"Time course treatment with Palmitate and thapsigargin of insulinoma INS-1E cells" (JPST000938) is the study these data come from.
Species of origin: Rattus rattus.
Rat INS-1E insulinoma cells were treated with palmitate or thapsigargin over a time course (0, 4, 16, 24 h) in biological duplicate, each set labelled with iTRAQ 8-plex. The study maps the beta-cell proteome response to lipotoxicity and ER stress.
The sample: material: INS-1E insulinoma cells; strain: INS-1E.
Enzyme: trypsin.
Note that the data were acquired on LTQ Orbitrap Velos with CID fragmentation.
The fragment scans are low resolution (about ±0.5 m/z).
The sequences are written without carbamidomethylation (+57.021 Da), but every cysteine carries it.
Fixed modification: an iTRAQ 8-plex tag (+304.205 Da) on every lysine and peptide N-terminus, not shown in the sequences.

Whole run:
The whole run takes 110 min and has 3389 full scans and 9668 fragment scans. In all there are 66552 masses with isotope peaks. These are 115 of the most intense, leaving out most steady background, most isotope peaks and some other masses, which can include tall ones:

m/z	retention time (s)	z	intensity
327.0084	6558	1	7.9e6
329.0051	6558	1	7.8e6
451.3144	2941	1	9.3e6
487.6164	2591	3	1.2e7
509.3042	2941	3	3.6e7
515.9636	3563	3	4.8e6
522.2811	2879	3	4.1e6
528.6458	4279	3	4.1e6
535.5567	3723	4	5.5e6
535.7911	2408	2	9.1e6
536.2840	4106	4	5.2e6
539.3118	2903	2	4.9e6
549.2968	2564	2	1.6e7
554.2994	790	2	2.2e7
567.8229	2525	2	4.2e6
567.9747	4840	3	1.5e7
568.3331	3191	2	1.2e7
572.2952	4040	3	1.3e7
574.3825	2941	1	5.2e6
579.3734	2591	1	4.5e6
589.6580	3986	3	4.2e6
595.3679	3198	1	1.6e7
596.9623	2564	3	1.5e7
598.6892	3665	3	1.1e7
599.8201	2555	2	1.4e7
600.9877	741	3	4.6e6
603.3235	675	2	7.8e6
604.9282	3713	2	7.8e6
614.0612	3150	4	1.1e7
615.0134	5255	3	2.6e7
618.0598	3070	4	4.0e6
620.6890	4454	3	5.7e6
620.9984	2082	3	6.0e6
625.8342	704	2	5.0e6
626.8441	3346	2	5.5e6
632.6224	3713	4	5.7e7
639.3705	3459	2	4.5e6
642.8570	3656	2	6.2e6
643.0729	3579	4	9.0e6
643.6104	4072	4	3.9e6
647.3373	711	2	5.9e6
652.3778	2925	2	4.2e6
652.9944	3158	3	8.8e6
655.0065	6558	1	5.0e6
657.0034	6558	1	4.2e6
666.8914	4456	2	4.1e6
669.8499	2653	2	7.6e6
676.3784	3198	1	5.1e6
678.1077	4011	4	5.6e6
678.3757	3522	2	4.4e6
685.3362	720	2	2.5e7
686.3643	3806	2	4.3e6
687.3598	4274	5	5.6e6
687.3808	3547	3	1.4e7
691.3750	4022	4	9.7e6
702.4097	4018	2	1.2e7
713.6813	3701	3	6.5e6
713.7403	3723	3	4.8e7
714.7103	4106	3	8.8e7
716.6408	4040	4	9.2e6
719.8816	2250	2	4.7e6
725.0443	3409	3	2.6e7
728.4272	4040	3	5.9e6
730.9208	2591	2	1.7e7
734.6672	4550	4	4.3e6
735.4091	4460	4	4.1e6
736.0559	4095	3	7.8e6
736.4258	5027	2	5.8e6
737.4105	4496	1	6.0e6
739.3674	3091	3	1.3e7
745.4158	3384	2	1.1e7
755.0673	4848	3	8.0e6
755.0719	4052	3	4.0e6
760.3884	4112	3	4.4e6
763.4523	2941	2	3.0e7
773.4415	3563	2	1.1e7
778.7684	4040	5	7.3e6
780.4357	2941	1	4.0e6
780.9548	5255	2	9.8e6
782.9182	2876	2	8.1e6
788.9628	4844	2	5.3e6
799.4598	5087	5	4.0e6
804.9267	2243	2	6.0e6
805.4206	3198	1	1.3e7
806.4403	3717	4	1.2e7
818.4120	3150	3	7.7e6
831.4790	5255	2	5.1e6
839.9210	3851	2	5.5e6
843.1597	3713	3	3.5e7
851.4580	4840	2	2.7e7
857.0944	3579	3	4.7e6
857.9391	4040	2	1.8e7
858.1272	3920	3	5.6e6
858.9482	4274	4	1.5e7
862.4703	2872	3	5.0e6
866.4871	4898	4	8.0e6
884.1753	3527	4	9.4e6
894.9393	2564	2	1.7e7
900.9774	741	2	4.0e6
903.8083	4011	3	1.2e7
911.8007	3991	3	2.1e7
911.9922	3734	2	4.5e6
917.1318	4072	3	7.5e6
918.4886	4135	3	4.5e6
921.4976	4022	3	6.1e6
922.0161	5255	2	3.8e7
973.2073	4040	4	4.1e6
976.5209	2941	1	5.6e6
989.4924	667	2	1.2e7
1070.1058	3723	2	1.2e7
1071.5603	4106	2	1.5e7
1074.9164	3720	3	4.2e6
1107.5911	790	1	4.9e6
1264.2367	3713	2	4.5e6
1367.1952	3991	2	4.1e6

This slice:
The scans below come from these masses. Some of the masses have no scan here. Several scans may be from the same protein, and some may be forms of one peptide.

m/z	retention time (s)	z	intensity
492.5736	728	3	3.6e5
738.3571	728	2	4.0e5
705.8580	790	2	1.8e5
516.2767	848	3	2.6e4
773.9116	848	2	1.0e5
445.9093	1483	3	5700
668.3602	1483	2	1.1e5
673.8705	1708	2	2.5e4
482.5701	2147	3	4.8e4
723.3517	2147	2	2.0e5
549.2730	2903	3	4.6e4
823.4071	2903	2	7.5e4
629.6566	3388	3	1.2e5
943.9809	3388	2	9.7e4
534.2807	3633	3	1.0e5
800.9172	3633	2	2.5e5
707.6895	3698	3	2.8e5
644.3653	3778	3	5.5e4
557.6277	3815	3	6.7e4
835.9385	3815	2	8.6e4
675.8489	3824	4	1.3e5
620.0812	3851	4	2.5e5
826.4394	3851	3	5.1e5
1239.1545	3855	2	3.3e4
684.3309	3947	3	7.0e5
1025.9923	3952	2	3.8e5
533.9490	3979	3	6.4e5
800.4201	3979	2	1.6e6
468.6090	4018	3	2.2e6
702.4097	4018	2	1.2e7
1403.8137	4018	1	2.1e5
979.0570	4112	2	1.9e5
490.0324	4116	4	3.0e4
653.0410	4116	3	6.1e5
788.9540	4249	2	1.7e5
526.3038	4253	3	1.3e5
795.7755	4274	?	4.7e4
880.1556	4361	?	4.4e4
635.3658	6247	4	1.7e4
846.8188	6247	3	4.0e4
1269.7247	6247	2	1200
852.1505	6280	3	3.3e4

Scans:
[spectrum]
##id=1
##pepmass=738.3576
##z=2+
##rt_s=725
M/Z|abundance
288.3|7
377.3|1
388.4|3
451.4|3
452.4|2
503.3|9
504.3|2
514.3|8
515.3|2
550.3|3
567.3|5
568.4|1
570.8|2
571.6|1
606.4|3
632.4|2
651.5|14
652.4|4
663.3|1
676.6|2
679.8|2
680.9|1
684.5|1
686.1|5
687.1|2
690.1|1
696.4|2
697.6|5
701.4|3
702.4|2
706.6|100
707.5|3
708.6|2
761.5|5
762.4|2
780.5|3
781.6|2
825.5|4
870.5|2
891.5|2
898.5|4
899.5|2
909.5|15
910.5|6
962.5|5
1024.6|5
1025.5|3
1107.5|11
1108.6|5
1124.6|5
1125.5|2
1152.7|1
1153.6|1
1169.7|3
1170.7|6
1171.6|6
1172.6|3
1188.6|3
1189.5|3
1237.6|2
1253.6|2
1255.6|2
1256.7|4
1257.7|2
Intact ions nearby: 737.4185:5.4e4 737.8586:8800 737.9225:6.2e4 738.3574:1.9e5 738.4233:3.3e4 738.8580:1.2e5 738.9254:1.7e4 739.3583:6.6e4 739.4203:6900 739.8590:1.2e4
What each peak is: 288.3 (y2+ +LR); 514.3 (y4+ +PE); 651.5 (y5+ +H); 780.5 (y6+ +E); 909.5 (y7+ +E); 1024.6 (y8+ +D); 452.4 (b1+ +M[+15.9949]); 567.3 (b2+ +D); 825.5 (b4+ +EE); 962.5 (b5+ +H); 1188.6 (b7+ +PE); 550.3 (b2-NH3+); 1170.7 (b7-H2O+); 1171.6 (b7-NH3+); 515.3 (y4+ 13C); 568.4 (b2+ 13C); 652.4 (y5+ 13C); 781.6 (y6+ 13C); 910.5 (y7+ 13C); 1025.5 (y8+ 13C); 1172.6 (b7-NH3+ 13C); 1189.5 (b7+ 13C)
Match: M[+15.9949]DEEHPELR - 99%
From: Secernin-1 (Scrn1, Q6AY84, Rattus norvegicus)

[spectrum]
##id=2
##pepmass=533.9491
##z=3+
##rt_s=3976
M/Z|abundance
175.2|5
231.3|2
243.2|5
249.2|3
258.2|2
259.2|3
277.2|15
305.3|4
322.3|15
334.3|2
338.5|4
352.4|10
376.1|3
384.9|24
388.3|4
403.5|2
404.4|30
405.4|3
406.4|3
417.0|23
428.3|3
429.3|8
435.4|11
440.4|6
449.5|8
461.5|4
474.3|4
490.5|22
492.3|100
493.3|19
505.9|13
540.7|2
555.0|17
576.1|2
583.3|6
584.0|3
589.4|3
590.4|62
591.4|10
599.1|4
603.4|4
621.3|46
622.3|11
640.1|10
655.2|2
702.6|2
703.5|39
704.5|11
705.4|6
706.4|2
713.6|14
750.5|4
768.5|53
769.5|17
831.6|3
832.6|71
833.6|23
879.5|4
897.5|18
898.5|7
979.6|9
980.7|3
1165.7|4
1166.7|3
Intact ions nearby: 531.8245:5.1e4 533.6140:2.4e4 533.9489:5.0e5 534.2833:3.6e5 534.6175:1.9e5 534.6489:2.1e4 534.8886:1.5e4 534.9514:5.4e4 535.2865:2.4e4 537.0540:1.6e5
What each peak is: 175.2 (y1+ +R); 322.3 (y2+ +M[+15.9949]); 435.4 (y3+ +L); 492.3 (y4+ +G); 621.3 (y5+ +E); 768.5 (y6+ +F); 384.9 (y6++); 897.5 (y7+ +E); 449.5 (y7++); 505.9 (y8++ +I); 599.1 (y10++ +GE); 404.4 (b1+ +V); 461.5 (b2+ +G); 590.4 (b3+ +E); 703.5 (b4+ +I); 352.4 (b4++); 832.6 (b5+ +E); 417.0 (b5++); 979.6 (b6+ +F); 490.5 (b6++); 555.0 (b7++ +E); 1165.7 (b8+ +G); 583.3 (b8++); 640.1 (b9++ +L); 713.6 (b10++ +M[+15.9949]); 305.3 (y2-NH3+); 474.3 (y4-H2O+); 603.4 (y5-H2O+); 750.5 (y6-H2O+); 879.5 (y7-H2O+); 405.4 (b1+ 13C); 493.3 (y4+ 13C); 591.4 (b3+ 13C); 622.3 (y5+ 13C); 704.5 (b4+ 13C); 769.5 (y6+ 13C); 833.6 (b5+ 13C); 898.5 (y7+ 13C); 980.7 (b6+ 13C); 1166.7 (b8+ 13C)
Match: VGEIEFEGLM[+15.9949]R - 99%
From: Gamma-adducin (Add3, Q62847, Rattus norvegicus)

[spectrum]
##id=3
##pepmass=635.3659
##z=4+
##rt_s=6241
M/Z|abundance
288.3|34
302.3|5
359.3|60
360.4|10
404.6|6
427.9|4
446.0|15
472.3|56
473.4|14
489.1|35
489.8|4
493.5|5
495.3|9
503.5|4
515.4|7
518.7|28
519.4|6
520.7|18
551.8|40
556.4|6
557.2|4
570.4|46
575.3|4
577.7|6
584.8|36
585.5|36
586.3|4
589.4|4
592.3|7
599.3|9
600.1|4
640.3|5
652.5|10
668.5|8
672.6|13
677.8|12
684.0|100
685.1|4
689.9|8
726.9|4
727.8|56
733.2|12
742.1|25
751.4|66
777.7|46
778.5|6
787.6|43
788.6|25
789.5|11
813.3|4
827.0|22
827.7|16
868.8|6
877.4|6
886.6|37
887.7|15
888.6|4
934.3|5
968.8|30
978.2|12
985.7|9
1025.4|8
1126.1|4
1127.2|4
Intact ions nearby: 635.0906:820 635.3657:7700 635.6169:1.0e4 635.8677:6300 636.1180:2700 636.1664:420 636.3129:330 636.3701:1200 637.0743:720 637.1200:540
What each peak is: 288.3 (y2+ +IR); 359.3 (y3+ +A); 472.3 (y4+ +L); 585.5 (y5+ +I); 672.6 (y6+ +S); 787.6 (y7+ +D); 886.6 (y8+ +V); 985.7 (y9+ +V); 493.5 (y9++); 427.9 (b5++); 570.4 (b8++ +ADV); 677.8 (b10++ +LT); 742.1 (b11++ +E); 777.7 (b12++ +A); 827.0 (b13++ +V); 934.3 (b15++ +VD); 668.5 (b10-H2O++); 733.2 (b11-H2O++); 968.8 (b16-H2O++); 1025.4 (b17-H2O++); 360.4 (y3+ 13C); 473.4 (y4+ 13C); 586.3 (y5+ 13C); 788.6 (y7+ 13C); 887.7 (y8+ 13C)
Match: VHAELADVLTEAVVDSILAIR - 99%
From: T-complex protein 1 subunit zeta (Cct6a, F7ELS2, Rattus norvegicus)

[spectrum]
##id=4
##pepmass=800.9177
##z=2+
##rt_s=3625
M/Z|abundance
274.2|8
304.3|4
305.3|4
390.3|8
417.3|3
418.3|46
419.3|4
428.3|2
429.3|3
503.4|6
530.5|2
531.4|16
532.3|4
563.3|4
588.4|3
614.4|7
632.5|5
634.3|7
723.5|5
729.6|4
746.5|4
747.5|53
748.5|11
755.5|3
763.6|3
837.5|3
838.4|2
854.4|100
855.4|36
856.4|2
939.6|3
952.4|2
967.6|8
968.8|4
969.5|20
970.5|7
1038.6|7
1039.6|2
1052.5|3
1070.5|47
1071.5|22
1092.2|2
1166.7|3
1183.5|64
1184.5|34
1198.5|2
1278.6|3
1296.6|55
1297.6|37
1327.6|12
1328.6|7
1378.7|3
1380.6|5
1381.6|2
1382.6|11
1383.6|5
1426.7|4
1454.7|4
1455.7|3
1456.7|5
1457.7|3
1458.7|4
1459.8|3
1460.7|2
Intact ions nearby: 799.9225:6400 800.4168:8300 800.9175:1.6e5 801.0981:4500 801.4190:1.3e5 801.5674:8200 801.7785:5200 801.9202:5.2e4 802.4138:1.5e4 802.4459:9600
What each peak is: 274.2 (y2+ +VR); 563.3 (y4+ +CE); 634.3 (y5+ +A); 854.4 (y7+ +GY); 969.5 (y8+ +D); 1070.5 (y9+ +T); 1183.5 (y10+ +L); 418.3 (b1+ +L); 531.4 (b2+ +L); 632.5 (b3+ +T); 747.5 (b4+ +D); 967.6 (b6+ +GY); 1038.6 (b7+ +A); 1198.5 (b8+ +C); 1327.6 (b9+ +E); 1426.7 (b10+ +V); 837.5 (y7-NH3+); 952.4 (y8-NH3+); 1052.5 (y9-H2O+); 614.4 (b3-H2O+); 729.6 (b4-H2O+); 390.3 (a1+); 503.4 (a2+); 939.6 (a6+); 419.3 (b1+ 13C); 532.3 (b2+ 13C); 748.5 (b4+ 13C); 855.4 (y7+ 13C); 968.8 (b6+ 13C); 970.5 (y8+ 13C); 1039.6 (b7+ 13C); 1071.5 (y9+ 13C); 1184.5 (y10+ 13C); 1328.6 (b9+ 13C)
Match: LLTDGYACEVR - 99%
From: NF-kappa-B-repressing factor (Nkrf, A0A0U1RRZ3, Rattus norvegicus)

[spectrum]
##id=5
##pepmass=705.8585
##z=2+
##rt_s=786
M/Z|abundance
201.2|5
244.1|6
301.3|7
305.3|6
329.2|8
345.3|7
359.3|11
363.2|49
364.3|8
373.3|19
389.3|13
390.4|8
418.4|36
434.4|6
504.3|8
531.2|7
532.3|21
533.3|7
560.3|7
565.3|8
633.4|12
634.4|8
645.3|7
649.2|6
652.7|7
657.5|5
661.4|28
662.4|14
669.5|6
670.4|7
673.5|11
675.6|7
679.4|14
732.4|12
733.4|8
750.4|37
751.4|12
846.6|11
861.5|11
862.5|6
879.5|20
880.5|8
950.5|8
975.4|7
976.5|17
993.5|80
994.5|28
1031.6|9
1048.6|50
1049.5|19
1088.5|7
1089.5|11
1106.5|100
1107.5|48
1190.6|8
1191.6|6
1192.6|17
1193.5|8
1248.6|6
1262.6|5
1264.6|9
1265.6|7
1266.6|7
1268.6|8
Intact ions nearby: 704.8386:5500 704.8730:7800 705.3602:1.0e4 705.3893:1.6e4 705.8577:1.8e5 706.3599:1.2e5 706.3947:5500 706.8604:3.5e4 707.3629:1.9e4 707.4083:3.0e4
What each peak is: 363.2 (y3+ +TSR); 565.3 (y5+ +SD); 679.4 (y6+ +N); 750.4 (y7+ +A); 879.5 (y8+ +E); 993.5 (y9+ +N); 418.4 (b1+ +L); 532.3 (b2+ +N); 732.4 (b4+ +EA); 846.6 (b5+ +N); 1048.6 (b7+ +SD); 244.1 (y2-H2O+); 345.3 (y3-H2O+); 861.5 (y8-H2O+); 975.4 (y9-H2O+); 976.5 (y9-NH3+); 1031.6 (b7-NH3+); 504.3 (a2+); 633.4 (a3+); 661.4 (b3+ or y6-H2O+); 364.3 (y3+ 13C); 533.3 (b2+ 13C); 751.4 (y7+ 13C); 880.5 (y8+ 13C); 994.5 (y9+ 13C); 1049.5 (b7+ 13C)
Match: LNEANSDTSR - 99%
From: Ran-binding protein 3 (Ranbp3, A0A8I5ZVI9, Rattus norvegicus)

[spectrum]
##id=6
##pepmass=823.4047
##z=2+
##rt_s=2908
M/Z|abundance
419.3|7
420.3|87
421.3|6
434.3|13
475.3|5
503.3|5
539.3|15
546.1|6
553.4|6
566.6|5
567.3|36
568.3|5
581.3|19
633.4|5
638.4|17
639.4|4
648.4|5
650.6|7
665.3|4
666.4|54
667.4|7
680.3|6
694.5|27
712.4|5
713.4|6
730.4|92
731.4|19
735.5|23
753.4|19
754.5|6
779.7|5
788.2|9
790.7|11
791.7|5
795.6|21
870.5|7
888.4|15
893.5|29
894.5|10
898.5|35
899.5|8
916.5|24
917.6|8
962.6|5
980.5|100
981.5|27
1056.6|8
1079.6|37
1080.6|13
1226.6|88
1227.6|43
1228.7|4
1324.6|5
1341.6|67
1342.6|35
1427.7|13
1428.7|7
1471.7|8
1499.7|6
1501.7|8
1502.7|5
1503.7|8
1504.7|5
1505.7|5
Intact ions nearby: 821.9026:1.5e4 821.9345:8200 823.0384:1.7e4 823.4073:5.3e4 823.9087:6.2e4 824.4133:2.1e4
What each peak is: 475.3 (y4+); 633.4 (y6+ +SA); 730.4 (y7+ +P); 893.5 (y8+ +Y); 980.5 (y9+ +S); 1079.6 (y10+ +V); 1226.6 (y11+ +F); 420.3 (b1+ +D); 567.3 (b2+ +F); 666.4 (b3+ +V); 753.4 (b4+ +S); 916.5 (b5+ +Y); 1228.7 (b9+); 1471.7 (b11+ +NE); 712.4 (y7-H2O+); 713.4 (y7-NH3+); 962.6 (y9-H2O+); 648.4 (b3-H2O+); 735.5 (b4-H2O+); 898.5 (b5-H2O+); 1324.6 (b10-H2O+); 539.3 (a2+); 638.4 (a3+); 421.3 (b1+ 13C); 568.3 (b2+ 13C); 667.4 (b3+ 13C); 731.4 (y7+ 13C); 754.5 (b4+ 13C); 894.5 (y8+ 13C); 899.5 (b5-H2O+ 13C); 917.6 (b5+ 13C); 981.5 (y9+ 13C); 1080.6 (y10+ 13C); 1227.6 (y11+ 13C)
Match: DFVSYPSAGNER - 99%
From: Tubby-related protein 4 (Tulp4, D3ZFM2, Rattus norvegicus)

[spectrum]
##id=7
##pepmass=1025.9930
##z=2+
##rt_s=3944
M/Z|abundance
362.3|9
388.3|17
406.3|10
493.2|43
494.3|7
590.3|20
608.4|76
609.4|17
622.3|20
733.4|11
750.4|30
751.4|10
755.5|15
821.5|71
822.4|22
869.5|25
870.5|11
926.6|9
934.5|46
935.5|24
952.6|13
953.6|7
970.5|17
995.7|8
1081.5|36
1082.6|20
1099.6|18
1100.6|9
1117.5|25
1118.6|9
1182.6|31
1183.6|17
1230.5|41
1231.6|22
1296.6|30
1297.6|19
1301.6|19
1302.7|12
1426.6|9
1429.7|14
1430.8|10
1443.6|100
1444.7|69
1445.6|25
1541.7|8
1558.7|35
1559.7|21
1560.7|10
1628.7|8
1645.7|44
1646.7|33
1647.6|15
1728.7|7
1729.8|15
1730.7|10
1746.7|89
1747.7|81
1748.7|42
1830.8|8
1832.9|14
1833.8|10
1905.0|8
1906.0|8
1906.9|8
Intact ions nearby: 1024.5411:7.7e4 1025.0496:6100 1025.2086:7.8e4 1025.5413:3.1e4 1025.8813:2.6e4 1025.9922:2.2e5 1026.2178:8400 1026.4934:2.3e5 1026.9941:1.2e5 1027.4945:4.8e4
What each peak is: 622.3 (y5+); 750.4 (y6+ +Q); 821.5 (y7+ +A); 934.5 (y8+ +L); 1081.5 (y9+ +F); 1182.6 (y10+ +T); 1296.6 (y11+ +N); 1443.6 (y12+ +F); 1558.7 (y13+ +D); 1645.7 (y14+ +S); 406.3 (b1+ +T); 608.4 (b3+ +SD); 755.5 (b4+ +F); 869.5 (b5+ +N); 970.5 (b6+ +T); 1117.5 (b7+ +F); 1230.5 (b8+ +L); 1301.6 (b9+ +A); 1429.7 (b10+ +Q); 733.4 (y6-NH3+); 1426.6 (y12-NH3+); 1628.7 (y14-NH3+); 590.3 (b3-H2O+); 952.6 (b6-H2O+); 1099.6 (b7-H2O+); 493.2 (y4+ or b2+); 609.4 (b3+ 13C); 751.4 (y6+ 13C); 822.4 (y7+ 13C); 870.5 (b5+ 13C); 935.5 (y8+ 13C); 953.6 (b6-H2O+ 13C); 1082.6 (y9+ 13C); 1118.6 (b7+ 13C); 1183.6 (y10+ 13C); 1231.6 (b8+ 13C); 1297.6 (y11+ 13C); 1302.7 (b9+ 13C); 1430.8 (b10+ 13C); 1444.7 (y12+ 13C); 1559.7 (y13+ 13C); 1646.7 (y14+ 13C)
Match: TSDFNTFLAQEGCTR - 99%
From: Cysteine and histidine-rich domain-containing protein 1 (Chordc1, D4A4T9, Rattus norvegicus)

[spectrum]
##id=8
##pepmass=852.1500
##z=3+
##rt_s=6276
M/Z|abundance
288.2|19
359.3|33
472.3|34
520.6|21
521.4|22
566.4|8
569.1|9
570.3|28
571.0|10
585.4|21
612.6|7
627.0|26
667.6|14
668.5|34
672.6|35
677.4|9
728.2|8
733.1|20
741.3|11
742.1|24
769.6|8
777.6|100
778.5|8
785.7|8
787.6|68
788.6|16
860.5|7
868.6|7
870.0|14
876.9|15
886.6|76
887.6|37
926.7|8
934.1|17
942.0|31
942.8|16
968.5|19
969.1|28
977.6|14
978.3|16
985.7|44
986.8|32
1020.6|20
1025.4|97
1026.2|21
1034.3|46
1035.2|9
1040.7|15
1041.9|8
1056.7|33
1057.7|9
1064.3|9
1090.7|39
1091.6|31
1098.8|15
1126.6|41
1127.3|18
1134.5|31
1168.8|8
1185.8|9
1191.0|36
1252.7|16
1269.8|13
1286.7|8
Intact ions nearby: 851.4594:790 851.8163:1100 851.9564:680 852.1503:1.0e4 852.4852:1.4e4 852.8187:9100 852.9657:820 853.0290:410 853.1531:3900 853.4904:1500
What each peak is: none
Match: no peptide assigned

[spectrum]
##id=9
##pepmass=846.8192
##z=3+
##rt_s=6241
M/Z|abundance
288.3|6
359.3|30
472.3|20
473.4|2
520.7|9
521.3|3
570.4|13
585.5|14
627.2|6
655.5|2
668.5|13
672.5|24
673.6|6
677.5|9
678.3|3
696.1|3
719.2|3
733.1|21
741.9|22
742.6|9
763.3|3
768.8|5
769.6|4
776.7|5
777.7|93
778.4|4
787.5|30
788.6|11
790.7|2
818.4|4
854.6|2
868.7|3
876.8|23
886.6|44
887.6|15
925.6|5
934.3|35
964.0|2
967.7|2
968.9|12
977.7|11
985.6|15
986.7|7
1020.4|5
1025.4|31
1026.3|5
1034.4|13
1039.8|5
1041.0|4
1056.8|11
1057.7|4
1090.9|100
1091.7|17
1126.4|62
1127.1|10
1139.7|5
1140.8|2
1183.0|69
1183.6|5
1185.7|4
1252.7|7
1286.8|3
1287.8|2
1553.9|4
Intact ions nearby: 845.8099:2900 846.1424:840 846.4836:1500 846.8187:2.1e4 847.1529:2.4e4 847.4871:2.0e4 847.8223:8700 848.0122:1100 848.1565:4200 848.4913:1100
Same neutral mass as scan 3, at another charge and at about the same time. The peaks in common include scan 3's y2+, y3+, y4+, y5+, y6+, y7+, y8+ and y9+.
What each peak is: 288.3 (y2+ +IR); 359.3 (y3+ +A); 472.3 (y4+ +L); 585.5 (y5+ +I); 672.5 (y6+ +S); 787.5 (y7+ +D); 886.6 (y8+ +V); 985.6 (y9+ +V); 1056.8 (y10+ +A); 1185.7 (y11+ +E); 1286.8 (y12+ +T); 964.0 (y18++); 854.6 (b5+); 925.6 (b6+ +A); 1139.7 (b8+ +DV); 570.4 (b8++); 1252.7 (b9+ +L); 677.5 (b10++ +T); 741.9 (b11++ +E); 1553.9 (b12+ +A); 777.7 (b12++); 876.8 (b14++ +VV); 934.3 (b15++ +D); 977.7 (b16++ +S); 1034.4 (b17++ +I); 1090.9 (b18++ +L); 1126.4 (b19++ +A); 1183.0 (b20++ +I); 655.5 (y6-NH3+); 868.7 (y8-H2O+); 967.7 (y9-H2O+); 668.5 (b10-H2O++); 733.1 (b11-H2O++); 1025.4 (b17-H2O++); 473.4 (y4+ 13C); 673.6 (y6+ 13C); 788.6 (y7+ 13C); 887.6 (y8+ 13C); 986.7 (y9+ 13C); 1057.7 (y10+ 13C); 1140.8 (b8+ 13C); 1287.8 (y12+ 13C)
Match: VHAELADVLTEAVVDSILAIR - 99%
From: T-complex protein 1 subunit zeta (Cct6a, F7ELS2, Rattus norvegicus)

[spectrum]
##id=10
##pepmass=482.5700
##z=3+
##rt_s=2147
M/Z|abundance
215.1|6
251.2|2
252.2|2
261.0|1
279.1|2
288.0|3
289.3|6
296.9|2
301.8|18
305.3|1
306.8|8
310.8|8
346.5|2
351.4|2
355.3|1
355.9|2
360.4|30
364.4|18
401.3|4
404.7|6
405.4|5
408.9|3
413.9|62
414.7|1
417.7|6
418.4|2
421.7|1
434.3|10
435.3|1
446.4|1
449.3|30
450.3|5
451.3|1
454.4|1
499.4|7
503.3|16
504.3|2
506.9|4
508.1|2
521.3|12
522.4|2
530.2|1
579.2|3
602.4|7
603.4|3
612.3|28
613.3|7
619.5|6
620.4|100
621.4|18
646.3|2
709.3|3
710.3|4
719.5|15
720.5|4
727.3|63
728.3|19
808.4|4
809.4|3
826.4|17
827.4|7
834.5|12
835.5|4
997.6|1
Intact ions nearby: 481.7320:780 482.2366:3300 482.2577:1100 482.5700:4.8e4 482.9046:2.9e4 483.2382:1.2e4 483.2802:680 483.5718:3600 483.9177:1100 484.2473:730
What each peak is: 289.3 (y2+ +NR); 449.3 (y3+ +C); 612.3 (y4+ +Y); 306.8 (y4++); 727.3 (y5+ +D); 364.4 (y5++); 826.4 (y6+ +V); 413.9 (y6++); 506.9 (y8++ +SV); 434.3 (b1+ +E); 521.3 (b2+ +S); 620.4 (b3+ +V); 719.5 (b4+ +V); 360.4 (b4++); 834.5 (b5+ +D); 417.7 (b5++); 997.6 (b6+ +Y); 499.4 (b6++); 709.3 (y5-H2O+); 710.3 (y5-NH3+); 808.4 (y6-H2O+); 404.7 (y6-H2O++); 503.3 (b2-H2O+); 602.4 (b3-H2O+); 408.9 (b5-H2O++); 435.3 (b1+ 13C); 450.3 (y3+ 13C); 504.3 (b2-H2O+ 13C); 522.4 (b2+ 13C); 603.4 (b3-H2O+ 13C); 613.3 (y4+ 13C); 621.4 (b3+ 13C); 720.5 (b4+ 13C); 728.3 (y5+ 13C); 827.4 (y6+ 13C); 835.5 (b5+ 13C)
Match: ESVVDYCNR - 99%
From: Translocation protein SEC62 (Sec62, Q7TP42, Rattus norvegicus)

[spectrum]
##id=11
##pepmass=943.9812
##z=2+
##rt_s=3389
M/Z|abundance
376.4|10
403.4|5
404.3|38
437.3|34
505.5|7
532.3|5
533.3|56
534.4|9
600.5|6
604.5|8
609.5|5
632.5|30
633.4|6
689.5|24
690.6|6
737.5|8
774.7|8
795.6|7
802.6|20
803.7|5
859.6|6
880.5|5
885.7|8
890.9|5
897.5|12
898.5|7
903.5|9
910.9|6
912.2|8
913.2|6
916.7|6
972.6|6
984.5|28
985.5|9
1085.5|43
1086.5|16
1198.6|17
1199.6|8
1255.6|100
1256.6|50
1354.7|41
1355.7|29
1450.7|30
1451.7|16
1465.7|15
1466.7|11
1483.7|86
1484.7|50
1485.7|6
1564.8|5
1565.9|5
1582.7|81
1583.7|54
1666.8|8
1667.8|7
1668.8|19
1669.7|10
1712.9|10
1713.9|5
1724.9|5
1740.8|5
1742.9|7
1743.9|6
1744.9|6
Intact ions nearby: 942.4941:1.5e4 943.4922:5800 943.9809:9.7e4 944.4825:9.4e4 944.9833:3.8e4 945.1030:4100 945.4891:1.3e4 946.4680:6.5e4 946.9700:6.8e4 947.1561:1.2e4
What each peak is: 437.3 (y3+ +YVR); 609.5 (y5+ +GD); 737.5 (y6+ +Q); 897.5 (y7+ +C); 984.5 (y8+ +S); 1085.5 (y9+ +T); 1198.6 (y10+ +L); 1255.6 (y11+ +G); 1354.7 (y12+ +V); 1483.7 (y13+ +E); 404.3 (b1+ +V); 533.3 (b2+ +E); 632.5 (b3+ +V); 689.5 (b4+ +G); 802.6 (b5+ +L); 903.5 (b6+ +T); 1450.7 (b11+); 1712.9 (b13+ +YV); 880.5 (y7-NH3+); 1465.7 (y13-H2O+); 885.7 (b6-H2O+); 972.6 (b7-H2O+); 376.4 (a1+); 505.5 (a2+); 604.5 (a3+); 774.7 (a5+); 534.4 (b2+ 13C); 633.4 (b3+ 13C); 690.6 (b4+ 13C); 803.7 (b5+ 13C); 898.5 (y7+ 13C); 985.5 (y8+ 13C); 1086.5 (y9+ 13C); 1199.6 (y10+ 13C); 1256.6 (y11+ 13C); 1355.7 (y12+ 13C); 1451.7 (b11+ 13C); 1484.7 (y13+ 13C); 1713.9 (b13+ 13C)
Match: VEVGLTSCQGDYVR - 99%
From: Pre-mRNA-splicing factor ATP-dependent RNA helicase DHX16 (Dhx16, A0A9K3Y7B8, Rattus norvegicus)

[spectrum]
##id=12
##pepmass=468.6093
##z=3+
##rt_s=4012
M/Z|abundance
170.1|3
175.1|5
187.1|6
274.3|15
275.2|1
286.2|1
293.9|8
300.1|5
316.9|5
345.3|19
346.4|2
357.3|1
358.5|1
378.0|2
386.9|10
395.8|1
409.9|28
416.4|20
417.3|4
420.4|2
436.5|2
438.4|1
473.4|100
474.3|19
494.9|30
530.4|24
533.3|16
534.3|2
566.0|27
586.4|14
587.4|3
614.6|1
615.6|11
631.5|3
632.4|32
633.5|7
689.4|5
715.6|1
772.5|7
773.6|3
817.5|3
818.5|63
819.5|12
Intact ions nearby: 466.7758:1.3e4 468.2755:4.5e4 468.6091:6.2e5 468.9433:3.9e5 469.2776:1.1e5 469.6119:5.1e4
What each peak is: 175.1 (y1+ +R); 274.3 (y2+ +V); 345.3 (y3+ +A); 416.4 (y4+ +A); 473.4 (y5+ +G); 586.4 (y6+ +L); 293.9 (y6++); 772.5 (y8+ +GE); 386.9 (y8++); 533.3 (b2+ +DL); 632.4 (b3+ +V); 316.9 (b3++); 689.4 (b4+ +G); 818.5 (b5+ +E); 409.9 (b5++); 494.9 (b7++ +LG); 530.4 (b8++ +A); 566.0 (b9++ +A); 615.6 (b10++ +V); 417.3 (y4+ 13C); 474.3 (y5+ 13C); 534.3 (b2+ 13C); 587.4 (y6+ 13C); 633.5 (b3+ 13C); 773.6 (y8+ 13C); 819.5 (b5+ 13C)
Match: DLVGELGAAVR - 99%
From: Tissue alpha-L-fucosidase (Fuca1, P17164, Rattus norvegicus)

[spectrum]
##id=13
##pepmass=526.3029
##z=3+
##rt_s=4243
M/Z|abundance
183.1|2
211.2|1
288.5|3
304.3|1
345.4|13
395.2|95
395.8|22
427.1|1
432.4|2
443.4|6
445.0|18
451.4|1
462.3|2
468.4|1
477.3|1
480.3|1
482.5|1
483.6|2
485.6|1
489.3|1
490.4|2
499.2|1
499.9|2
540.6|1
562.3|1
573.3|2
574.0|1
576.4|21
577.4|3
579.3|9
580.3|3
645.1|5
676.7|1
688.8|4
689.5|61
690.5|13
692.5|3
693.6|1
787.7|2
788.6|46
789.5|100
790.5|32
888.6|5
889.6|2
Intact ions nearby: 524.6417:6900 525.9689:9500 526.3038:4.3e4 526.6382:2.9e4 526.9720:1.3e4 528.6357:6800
What each peak is: 432.4 (y3+ +QER); 579.3 (y4+ +F); 692.5 (y5+ +I); 789.5 (y6+ +P); 888.6 (y7+ +V); 445.0 (y7++); 576.4 (b3+ +DGV); 689.5 (b4+ +I); 345.4 (b4++); 788.6 (b5+ +V); 443.4 (b6++ +P); 499.9 (b7++ +I); 395.2 (b5++ or y6++); 577.4 (b3+ 13C); 580.3 (y4+ 13C); 690.5 (b4+ 13C); 693.6 (y5+ 13C); 790.5 (y6+ 13C); 889.6 (y7+ 13C)
Match: DGVIVPIFQER - 99%
From: Tissue alpha-L-fucosidase (Fuca1, P17164, Rattus norvegicus)

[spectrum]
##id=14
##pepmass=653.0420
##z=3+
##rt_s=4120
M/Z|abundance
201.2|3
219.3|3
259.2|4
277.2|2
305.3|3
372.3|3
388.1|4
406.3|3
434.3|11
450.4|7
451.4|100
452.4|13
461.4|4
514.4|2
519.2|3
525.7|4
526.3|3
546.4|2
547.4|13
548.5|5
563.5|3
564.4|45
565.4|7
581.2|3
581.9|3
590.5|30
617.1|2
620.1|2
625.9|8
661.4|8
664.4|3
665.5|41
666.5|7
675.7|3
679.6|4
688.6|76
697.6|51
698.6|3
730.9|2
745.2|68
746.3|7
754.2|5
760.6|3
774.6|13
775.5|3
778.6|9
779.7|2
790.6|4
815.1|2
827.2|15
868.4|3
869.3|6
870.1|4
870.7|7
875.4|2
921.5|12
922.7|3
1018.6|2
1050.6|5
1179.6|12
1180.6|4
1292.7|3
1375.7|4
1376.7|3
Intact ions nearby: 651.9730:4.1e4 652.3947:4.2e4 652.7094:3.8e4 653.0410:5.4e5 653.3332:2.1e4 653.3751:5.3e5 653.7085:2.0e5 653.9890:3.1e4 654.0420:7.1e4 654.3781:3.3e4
What each peak is: 451.4 (y1+ +K); 564.4 (y2+ +L); 665.5 (y3+ +T); 778.6 (y4+ +L); 434.3 (b1+ +E); 547.4 (b2+ +I); 661.4 (b3+ +N); 774.6 (b4+ +L); 921.5 (b5+ +M[+15.9949]); 461.4 (b5++); 1050.6 (b6+ +E); 1179.6 (b7+ +E); 590.5 (b7++); 1292.7 (b8+ +L); 697.6 (b9++ +T); 546.4 (y2-H2O+); 760.6 (y4-H2O+); 688.6 (b9-H2O++); 745.2 (b10-H2O++); 406.3 (a1+); 452.4 (y1+ 13C); 548.5 (b2+ 13C); 565.4 (y2+ 13C); 666.5 (y3+ 13C); 775.5 (b4+ 13C); 779.7 (y4+ 13C); 922.7 (b5+ 13C); 1180.6 (b7+ 13C)
Match: EINLM[+15.9949]EELTLK - 99%
From: Probable ATP-dependent RNA helicase DDX6 (Ddx6, D3ZD73, Rattus norvegicus)

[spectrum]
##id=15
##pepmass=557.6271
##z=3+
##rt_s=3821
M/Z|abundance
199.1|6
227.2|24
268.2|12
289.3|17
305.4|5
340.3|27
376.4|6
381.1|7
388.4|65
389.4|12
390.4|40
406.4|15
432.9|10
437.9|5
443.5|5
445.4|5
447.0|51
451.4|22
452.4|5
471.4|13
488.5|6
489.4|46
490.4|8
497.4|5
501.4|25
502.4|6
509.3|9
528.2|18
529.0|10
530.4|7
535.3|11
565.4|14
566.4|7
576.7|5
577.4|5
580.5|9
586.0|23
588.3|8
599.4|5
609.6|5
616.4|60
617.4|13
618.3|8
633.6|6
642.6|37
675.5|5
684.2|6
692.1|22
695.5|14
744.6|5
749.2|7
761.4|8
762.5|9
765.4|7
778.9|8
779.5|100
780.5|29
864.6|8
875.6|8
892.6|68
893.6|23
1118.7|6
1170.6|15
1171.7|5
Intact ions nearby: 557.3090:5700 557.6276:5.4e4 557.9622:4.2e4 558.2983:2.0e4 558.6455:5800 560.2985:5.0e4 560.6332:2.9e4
What each peak is: 289.3 (y2+ +NR); 388.4 (y3+ +V); 501.4 (y4+ +L); 616.4 (y5+ +D); 390.4 (y6++ +Y); 1118.7 (y9+ +PEL); 406.4 (b1+ +T); 528.2 (b6++); 1170.6 (b7+ +D); 586.0 (b7++); 642.6 (b8++ +L); 692.1 (b9++ +V); 749.2 (b10++ +N); 599.4 (y5-NH3+); 875.6 (y7-NH3+); 535.3 (b2-H2O+); 447.0 (y7++ or b5++); 779.5 (y6+ or b4+); 892.6 (y7+ or b5+); 389.4 (y3+ 13C); 617.4 (y5+ 13C); 1171.7 (b7+ 13C)
Match: TM[+15.9949]PELYDLVNR - 99%
From: Tissue alpha-L-fucosidase (Fuca1, P17164, Rattus norvegicus)

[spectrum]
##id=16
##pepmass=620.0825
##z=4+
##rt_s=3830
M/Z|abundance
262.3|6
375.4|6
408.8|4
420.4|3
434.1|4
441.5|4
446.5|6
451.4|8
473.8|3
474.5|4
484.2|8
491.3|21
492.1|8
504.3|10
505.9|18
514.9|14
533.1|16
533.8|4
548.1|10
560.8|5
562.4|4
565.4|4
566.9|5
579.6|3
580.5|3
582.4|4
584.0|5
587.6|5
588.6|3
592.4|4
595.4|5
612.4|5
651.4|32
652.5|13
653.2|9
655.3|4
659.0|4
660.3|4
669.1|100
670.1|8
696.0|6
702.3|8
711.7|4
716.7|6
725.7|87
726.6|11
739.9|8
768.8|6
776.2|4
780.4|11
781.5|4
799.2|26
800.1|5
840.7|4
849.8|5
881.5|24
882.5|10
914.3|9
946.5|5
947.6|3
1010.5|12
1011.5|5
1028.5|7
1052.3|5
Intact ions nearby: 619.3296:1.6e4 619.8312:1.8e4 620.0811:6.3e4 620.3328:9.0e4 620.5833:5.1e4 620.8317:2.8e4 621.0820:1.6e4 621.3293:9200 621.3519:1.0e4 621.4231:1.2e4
What each peak is: 262.3 (y2+ +SR); 375.4 (y3+ +I); 504.3 (y4+ +E); 651.4 (y5+ +M[+15.9949]); 780.4 (y6+ +E); 881.5 (y7+ +T); 1028.5 (y8+ +M[+15.9949]); 514.9 (y8++); 491.3 (b3++ +KED); 548.1 (b4++ +L); 612.4 (b5++ +E); 669.1 (b6++ +L); 725.7 (b7++ +I); 799.2 (b8++ +M[+15.9949]); 914.3 (b10++ +TE); 1052.3 (b12++ +M[+15.9949]E); 1010.5 (y8-H2O+); 505.9 (y8-H2O++); 739.9 (y12-H2O++); 652.5 (y5+ 13C); 781.5 (y6+ 13C); 882.5 (y7+ 13C); 1011.5 (y8-H2O+ 13C)
Match: KEDLELIM[+15.9949]TEM[+15.9949]EISR - 99%
From: Huntingtin interacting protein K (Hypk, A0ABK0LRE4, Rattus norvegicus)

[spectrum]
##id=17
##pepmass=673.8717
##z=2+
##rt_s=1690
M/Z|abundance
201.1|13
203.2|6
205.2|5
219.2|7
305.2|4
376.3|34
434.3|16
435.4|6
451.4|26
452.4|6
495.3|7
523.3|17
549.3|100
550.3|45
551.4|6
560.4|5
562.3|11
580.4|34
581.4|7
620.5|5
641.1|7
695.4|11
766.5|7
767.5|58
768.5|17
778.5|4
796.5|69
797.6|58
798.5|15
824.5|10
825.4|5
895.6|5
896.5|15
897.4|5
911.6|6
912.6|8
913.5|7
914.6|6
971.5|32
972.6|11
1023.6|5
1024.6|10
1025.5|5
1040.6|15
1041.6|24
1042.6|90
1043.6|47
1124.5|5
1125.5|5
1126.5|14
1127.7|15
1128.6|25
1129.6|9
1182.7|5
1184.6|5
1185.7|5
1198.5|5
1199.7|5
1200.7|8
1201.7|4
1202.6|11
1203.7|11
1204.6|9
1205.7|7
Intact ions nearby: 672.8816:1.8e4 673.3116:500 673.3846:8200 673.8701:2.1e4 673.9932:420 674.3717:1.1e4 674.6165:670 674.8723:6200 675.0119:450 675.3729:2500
What each peak is: 451.4 (y1+ +K); 767.5 (y4+ +GCV); 895.6 (y6+ +GA); 580.4 (b3+ +M[+15.9949]GA); 896.5 (b6+ +GCV); 434.3 (y1-NH3+); 562.3 (b3-H2O+); 435.4 (y1-NH3+ 13C); 581.4 (b3+ 13C); 768.5 (y4+ 13C); 897.4 (b6+ 13C)
Match: M[+15.9949]GAGCVK - 45%; something else - 55%
From: CD82 antigen (Cd82, O70352, Rattus norvegicus), if the peptide is right

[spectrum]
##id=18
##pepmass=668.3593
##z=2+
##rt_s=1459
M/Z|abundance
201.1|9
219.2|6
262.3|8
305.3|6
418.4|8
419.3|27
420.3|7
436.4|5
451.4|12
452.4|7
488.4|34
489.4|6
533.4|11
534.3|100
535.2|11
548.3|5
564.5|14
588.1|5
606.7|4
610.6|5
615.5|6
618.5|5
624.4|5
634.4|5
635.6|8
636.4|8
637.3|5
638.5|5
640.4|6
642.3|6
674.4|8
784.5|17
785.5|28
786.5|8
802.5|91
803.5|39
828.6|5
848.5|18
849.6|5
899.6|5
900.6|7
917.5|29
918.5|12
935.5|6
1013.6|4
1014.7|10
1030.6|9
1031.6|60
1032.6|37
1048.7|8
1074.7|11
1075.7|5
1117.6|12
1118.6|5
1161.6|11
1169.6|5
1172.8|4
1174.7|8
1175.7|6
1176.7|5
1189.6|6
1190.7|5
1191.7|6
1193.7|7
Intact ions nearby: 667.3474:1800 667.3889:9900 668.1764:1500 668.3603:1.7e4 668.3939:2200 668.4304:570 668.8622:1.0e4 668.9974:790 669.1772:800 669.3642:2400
What each peak is: 488.4 (y4+); 674.4 (y6+ +GE); 802.5 (y7+ +Q); 917.5 (y8+ +D); 419.3 (b1+ +N); 534.3 (b2+ +D); 848.5 (b5+ +QGE); 935.5 (b6+ +S); 1048.7 (b7+ +L); 1161.6 (b8+ +I); 784.5 (y7-H2O+); 785.5 (y7-NH3+); 899.6 (y8-H2O+); 1030.6 (b7-H2O+); 1031.6 (b7-NH3+); 634.4 (a3+); 420.3 (b1+ 13C); 489.4 (y4+ 13C); 535.2 (b2+ 13C); 786.5 (y7-NH3+ 13C); 803.5 (y7+ 13C); 849.6 (b5+ 13C); 1032.6 (b7-NH3+ 13C)
Match: NDQGESLIR - 99%
From: Protein MON2 homolog (Mon2, D3ZCG3, Rattus norvegicus)

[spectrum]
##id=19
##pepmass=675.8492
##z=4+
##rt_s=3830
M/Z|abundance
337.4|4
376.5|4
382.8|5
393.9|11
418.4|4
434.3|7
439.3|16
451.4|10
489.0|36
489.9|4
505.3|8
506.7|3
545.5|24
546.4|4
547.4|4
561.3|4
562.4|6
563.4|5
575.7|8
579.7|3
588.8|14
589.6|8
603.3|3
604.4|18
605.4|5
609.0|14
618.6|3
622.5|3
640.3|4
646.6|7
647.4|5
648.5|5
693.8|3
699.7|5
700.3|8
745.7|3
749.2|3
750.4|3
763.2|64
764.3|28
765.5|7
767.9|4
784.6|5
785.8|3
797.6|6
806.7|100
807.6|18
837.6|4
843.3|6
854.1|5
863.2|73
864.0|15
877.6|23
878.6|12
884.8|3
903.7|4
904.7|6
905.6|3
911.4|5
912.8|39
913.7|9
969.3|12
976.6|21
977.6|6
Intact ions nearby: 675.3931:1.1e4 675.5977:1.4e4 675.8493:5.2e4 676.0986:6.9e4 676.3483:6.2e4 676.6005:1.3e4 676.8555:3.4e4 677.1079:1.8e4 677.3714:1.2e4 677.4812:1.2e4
What each peak is: 763.2 (y10++); 806.7 (y11++ +S); 863.2 (y12++ +L); 912.8 (y13++ +V); 609.0 (y13+++); 969.3 (y14++ +I); 434.3 (b1+ +E); 505.3 (b2+ +A); 604.4 (b3+ +V); 877.6 (b5+ +CI); 439.3 (b5++); 976.6 (b6+ +V); 489.0 (b6++); 545.5 (b7++ +L); 605.4 (b3+ 13C); 878.6 (b5+ 13C); 977.6 (b6+ 13C)
Match: EAVCIVLSDDT[-18.0106]CSDEKIR - 30%; EAVCIVLSDDTCSD[-18.0106]EKIR - 15%; EAVCIVLSDD[-18.0106]TCSDEKIR - 15%; EAVCIVLSDDTCS[-18.0106]DEKIR - 10%; something else - 30%
These differ only in where the modification sits.
From: Transitional endoplasmic reticulum ATPase (Vcp, P46462, Rattus norvegicus), if the peptide is right

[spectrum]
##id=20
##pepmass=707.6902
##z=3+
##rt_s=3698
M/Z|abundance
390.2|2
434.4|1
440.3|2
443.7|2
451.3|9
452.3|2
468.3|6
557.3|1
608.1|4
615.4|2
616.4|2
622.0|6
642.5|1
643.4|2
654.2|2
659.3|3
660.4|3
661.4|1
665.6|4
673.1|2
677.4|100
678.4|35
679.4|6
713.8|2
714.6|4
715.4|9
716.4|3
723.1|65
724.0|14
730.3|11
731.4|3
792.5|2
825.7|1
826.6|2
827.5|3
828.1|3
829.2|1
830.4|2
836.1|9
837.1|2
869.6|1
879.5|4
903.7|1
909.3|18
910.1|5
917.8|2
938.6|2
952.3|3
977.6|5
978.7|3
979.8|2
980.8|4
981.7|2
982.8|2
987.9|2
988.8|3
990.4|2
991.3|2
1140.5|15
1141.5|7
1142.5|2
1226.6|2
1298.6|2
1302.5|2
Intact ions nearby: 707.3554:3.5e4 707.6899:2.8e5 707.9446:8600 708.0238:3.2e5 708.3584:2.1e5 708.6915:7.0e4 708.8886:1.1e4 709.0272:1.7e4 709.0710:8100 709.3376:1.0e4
What each peak is: 451.3 (y3+ +YLR); 677.4 (y5+ +PE); 879.5 (y7+ +SD); 468.3 (b1+ +Y); 615.4 (b2+ +F); 730.3 (b3+ +D); 622.0 (b7++); 665.6 (b8++ +S); 723.1 (b9++ +D); 836.1 (b11++ +PE); 917.8 (b12++ +Y); 909.3 (b12-NH3++); 452.3 (y3+ 13C); 678.4 (y5+ 13C); 731.4 (b3+ 13C)
Match: YFDRINESDPEYLR - 99%
From: Gamma-adducin (Add3, Q62847, Rattus norvegicus)

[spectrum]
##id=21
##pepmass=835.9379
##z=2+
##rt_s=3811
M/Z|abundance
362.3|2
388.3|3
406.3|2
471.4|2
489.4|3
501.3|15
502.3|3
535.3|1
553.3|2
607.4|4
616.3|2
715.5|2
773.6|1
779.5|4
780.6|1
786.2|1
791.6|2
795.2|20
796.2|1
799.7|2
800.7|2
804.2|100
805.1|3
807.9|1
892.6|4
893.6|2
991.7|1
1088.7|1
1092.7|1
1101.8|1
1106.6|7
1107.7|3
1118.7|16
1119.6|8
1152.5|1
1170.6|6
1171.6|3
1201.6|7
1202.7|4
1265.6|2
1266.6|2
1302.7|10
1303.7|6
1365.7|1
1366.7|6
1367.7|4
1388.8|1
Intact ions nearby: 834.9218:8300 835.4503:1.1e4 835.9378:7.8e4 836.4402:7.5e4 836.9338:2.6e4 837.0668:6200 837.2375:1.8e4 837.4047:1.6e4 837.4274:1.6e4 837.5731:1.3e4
Same neutral mass as scan 15, at another charge and at about the same time. Recurring here: that scan's b7+, y3+, y4+ and y9+.
What each peak is: 388.3 (y3+ +VNR); 501.3 (y4+ +L); 1118.7 (y9+); 553.3 (b2+ +TM[+15.9949]); 1170.6 (b7+); 502.3 (y4+ 13C); 1119.6 (y9+ 13C); 1171.6 (b7+ 13C)
Match: TM[+15.9949]PELYDLVNR - 99%
From: Tissue alpha-L-fucosidase (Fuca1, P17164, Rattus norvegicus)

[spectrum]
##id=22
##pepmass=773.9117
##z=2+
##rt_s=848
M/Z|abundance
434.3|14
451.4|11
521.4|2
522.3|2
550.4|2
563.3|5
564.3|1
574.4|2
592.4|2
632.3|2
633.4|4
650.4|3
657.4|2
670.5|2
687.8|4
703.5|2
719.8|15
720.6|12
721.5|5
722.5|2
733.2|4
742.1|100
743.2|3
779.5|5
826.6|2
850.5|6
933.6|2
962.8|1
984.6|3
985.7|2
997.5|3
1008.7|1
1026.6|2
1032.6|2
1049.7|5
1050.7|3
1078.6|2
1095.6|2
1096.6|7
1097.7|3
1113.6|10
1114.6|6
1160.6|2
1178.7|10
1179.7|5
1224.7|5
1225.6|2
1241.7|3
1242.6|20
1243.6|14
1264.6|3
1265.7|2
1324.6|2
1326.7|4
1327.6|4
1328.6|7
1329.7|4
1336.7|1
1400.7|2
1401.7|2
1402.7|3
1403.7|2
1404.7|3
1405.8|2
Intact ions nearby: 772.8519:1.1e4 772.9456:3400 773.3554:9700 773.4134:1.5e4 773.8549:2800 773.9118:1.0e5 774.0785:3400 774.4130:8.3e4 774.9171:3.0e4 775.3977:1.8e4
What each peak is: 451.4 (y1+ +K); 550.4 (y2+ +V); 826.6 (y4+ +EM[+15.9949]); 1113.6 (y7+ +SAE); 434.3 (b1+ +E); 850.5 (b5+); 997.5 (b6+ +M[+15.9949]); 1095.6 (y7-H2O+); 1078.6 (b7-H2O+); 1114.6 (y7+ 13C)
Match: ESAEEM[+15.9949]VK - 99%
From: ESF1 homolog (Esf1, Q76MT4, Rattus norvegicus)

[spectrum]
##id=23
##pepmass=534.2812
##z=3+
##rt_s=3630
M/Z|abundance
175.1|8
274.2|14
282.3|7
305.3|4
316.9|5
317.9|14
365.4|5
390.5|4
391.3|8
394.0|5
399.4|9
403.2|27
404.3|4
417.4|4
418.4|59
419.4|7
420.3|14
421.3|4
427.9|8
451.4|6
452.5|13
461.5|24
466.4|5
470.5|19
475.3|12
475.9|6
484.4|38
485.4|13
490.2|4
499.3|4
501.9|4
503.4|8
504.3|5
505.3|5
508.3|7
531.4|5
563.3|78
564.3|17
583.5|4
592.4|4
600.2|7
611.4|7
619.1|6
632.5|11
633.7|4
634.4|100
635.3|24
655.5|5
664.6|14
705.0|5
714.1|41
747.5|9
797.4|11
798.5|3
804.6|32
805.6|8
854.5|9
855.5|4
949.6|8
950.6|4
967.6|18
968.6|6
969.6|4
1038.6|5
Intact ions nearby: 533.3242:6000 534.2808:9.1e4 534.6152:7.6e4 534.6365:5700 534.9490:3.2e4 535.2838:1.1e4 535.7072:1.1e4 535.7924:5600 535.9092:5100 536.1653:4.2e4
Same neutral mass as scan 4, at another charge and at about the same time. Recurring here: scan 4's b3+, b4+, b6+, b7+, y2+, y4+, y5+ and y7+.
What each peak is: 175.1 (y1+ +R); 274.2 (y2+ +V); 563.3 (y4+ +CE); 282.3 (y4++); 634.4 (y5+ +A); 317.9 (y5++); 797.4 (y6+ +Y); 399.4 (y6++); 854.5 (y7+ +G); 427.9 (y7++); 592.4 (y10++ +LTD); 418.4 (b1+ +L); 531.4 (b2+ +L); 632.5 (b3+ +T); 747.5 (b4+ +D); 804.6 (b5+ +G); 967.6 (b6+ +Y); 484.4 (b6++); 1038.6 (b7+ +A); 664.6 (b9++ +CE); 714.1 (b10++ +V); 949.6 (b6-H2O+); 475.3 (b6-H2O++); 655.5 (b9-H2O++); 705.0 (b10-H2O++); 503.4 (a2+); 403.2 (y3+ or b5++); 419.4 (b1+ 13C); 564.3 (y4+ 13C); 635.3 (y5+ 13C); 798.5 (y6+ 13C); 805.6 (b5+ 13C); 855.5 (y7+ 13C); 950.6 (b6-H2O+ 13C); 968.6 (b6+ 13C)
Match: LLTDGYACEVR - 99%
From: NF-kappa-B-repressing factor (Nkrf, A0A0U1RRZ3, Rattus norvegicus)

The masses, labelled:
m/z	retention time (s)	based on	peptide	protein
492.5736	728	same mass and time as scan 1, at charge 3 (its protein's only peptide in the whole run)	M[+15.9949]DEEHPELR	Scrn1 (rests on one peptide)
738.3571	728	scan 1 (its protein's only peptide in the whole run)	M[+15.9949]DEEHPELR	Scrn1 (rests on one peptide)
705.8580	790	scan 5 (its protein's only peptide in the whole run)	LNEANSDTSR	Ranbp3 (rests on one peptide)
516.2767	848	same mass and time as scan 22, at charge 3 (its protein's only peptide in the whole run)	ESAEEM[+15.9949]VK	Esf1 (rests on one peptide)
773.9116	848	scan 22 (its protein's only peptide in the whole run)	ESAEEM[+15.9949]VK	Esf1 (rests on one peptide)
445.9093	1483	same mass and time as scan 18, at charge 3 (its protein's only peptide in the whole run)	NDQGESLIR	Mon2 (rests on one peptide)
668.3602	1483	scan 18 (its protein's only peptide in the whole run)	NDQGESLIR	Mon2 (rests on one peptide)
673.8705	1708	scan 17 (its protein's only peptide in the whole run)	M[+15.9949]GAGCVK (only a guess)	Cd82, if the peptide is right (rests on one peptide)
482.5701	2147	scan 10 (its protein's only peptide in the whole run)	ESVVDYCNR	Sec62 (rests on one peptide)
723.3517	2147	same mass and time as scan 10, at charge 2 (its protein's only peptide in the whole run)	ESVVDYCNR	Sec62 (rests on one peptide)
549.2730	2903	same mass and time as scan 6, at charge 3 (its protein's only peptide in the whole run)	DFVSYPSAGNER	Tulp4 (rests on one peptide)
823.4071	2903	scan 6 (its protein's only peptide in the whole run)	DFVSYPSAGNER	Tulp4 (rests on one peptide)
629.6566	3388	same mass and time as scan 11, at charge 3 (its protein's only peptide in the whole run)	VEVGLTSCQGDYVR	Dhx16 (rests on one peptide)
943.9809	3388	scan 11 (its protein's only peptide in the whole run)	VEVGLTSCQGDYVR	Dhx16 (rests on one peptide)
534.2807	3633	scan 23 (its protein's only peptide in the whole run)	LLTDGYACEVR	Nkrf (rests on one peptide)
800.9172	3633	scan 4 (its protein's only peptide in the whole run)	LLTDGYACEVR	Nkrf (rests on one peptide)
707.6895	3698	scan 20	YFDRINESDPEYLR	Add3
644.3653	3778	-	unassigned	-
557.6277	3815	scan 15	TM[+15.9949]PELYDLVNR	Fuca1
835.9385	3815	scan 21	TM[+15.9949]PELYDLVNR	Fuca1
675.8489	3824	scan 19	EAVCIVLSDDT[-18.0106]CSDEKIR (only a guess)	Vcp, if the peptide is right
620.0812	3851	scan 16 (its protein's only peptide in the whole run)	KEDLELIM[+15.9949]TEM[+15.9949]EISR	Hypk (rests on one peptide)
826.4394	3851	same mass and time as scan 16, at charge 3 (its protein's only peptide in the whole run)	KEDLELIM[+15.9949]TEM[+15.9949]EISR	Hypk (rests on one peptide)
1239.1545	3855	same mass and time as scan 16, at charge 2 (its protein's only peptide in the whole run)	KEDLELIM[+15.9949]TEM[+15.9949]EISR	Hypk (rests on one peptide)
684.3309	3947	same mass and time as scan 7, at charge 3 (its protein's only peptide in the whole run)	TSDFNTFLAQEGCTR	Chordc1 (rests on one peptide)
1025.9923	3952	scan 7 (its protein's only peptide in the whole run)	TSDFNTFLAQEGCTR	Chordc1 (rests on one peptide)
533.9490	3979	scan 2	VGEIEFEGLM[+15.9949]R	Add3
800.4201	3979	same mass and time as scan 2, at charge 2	VGEIEFEGLM[+15.9949]R	Add3
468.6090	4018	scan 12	DLVGELGAAVR	Fuca1
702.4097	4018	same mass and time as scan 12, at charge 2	DLVGELGAAVR	Fuca1
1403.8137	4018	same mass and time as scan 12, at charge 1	DLVGELGAAVR	Fuca1
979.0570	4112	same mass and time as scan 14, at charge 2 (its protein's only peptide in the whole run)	EINLM[+15.9949]EELTLK	Ddx6 (rests on one peptide)
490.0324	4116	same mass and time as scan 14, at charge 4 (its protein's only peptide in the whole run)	EINLM[+15.9949]EELTLK	Ddx6 (rests on one peptide)
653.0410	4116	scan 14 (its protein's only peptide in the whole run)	EINLM[+15.9949]EELTLK	Ddx6 (rests on one peptide)
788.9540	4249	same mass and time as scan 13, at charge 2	DGVIVPIFQER	Fuca1
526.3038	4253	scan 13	DGVIVPIFQER	Fuca1
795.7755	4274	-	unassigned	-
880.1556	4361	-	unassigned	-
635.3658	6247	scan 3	VHAELADVLTEAVVDSILAIR	Cct6a
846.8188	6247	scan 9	VHAELADVLTEAVVDSILAIR	Cct6a
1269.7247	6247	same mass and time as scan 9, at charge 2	VHAELADVLTEAVVDSILAIR	Cct6a
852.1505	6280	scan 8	unassigned	-

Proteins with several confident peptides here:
- Scans 2 and 20: 2 peptides of Gamma-adducin (Add3, Q62847, Rattus norvegicus). These scans cover residues 24-37 and 366-376 of its 705 residues.
- Scans 12, 13, 15 and 21: 3 peptides of Tissue alpha-L-fucosidase (Fuca1, P17164, Rattus norvegicus). These scans cover residues 159-169, 207-217 and 340-350 of its 462 residues.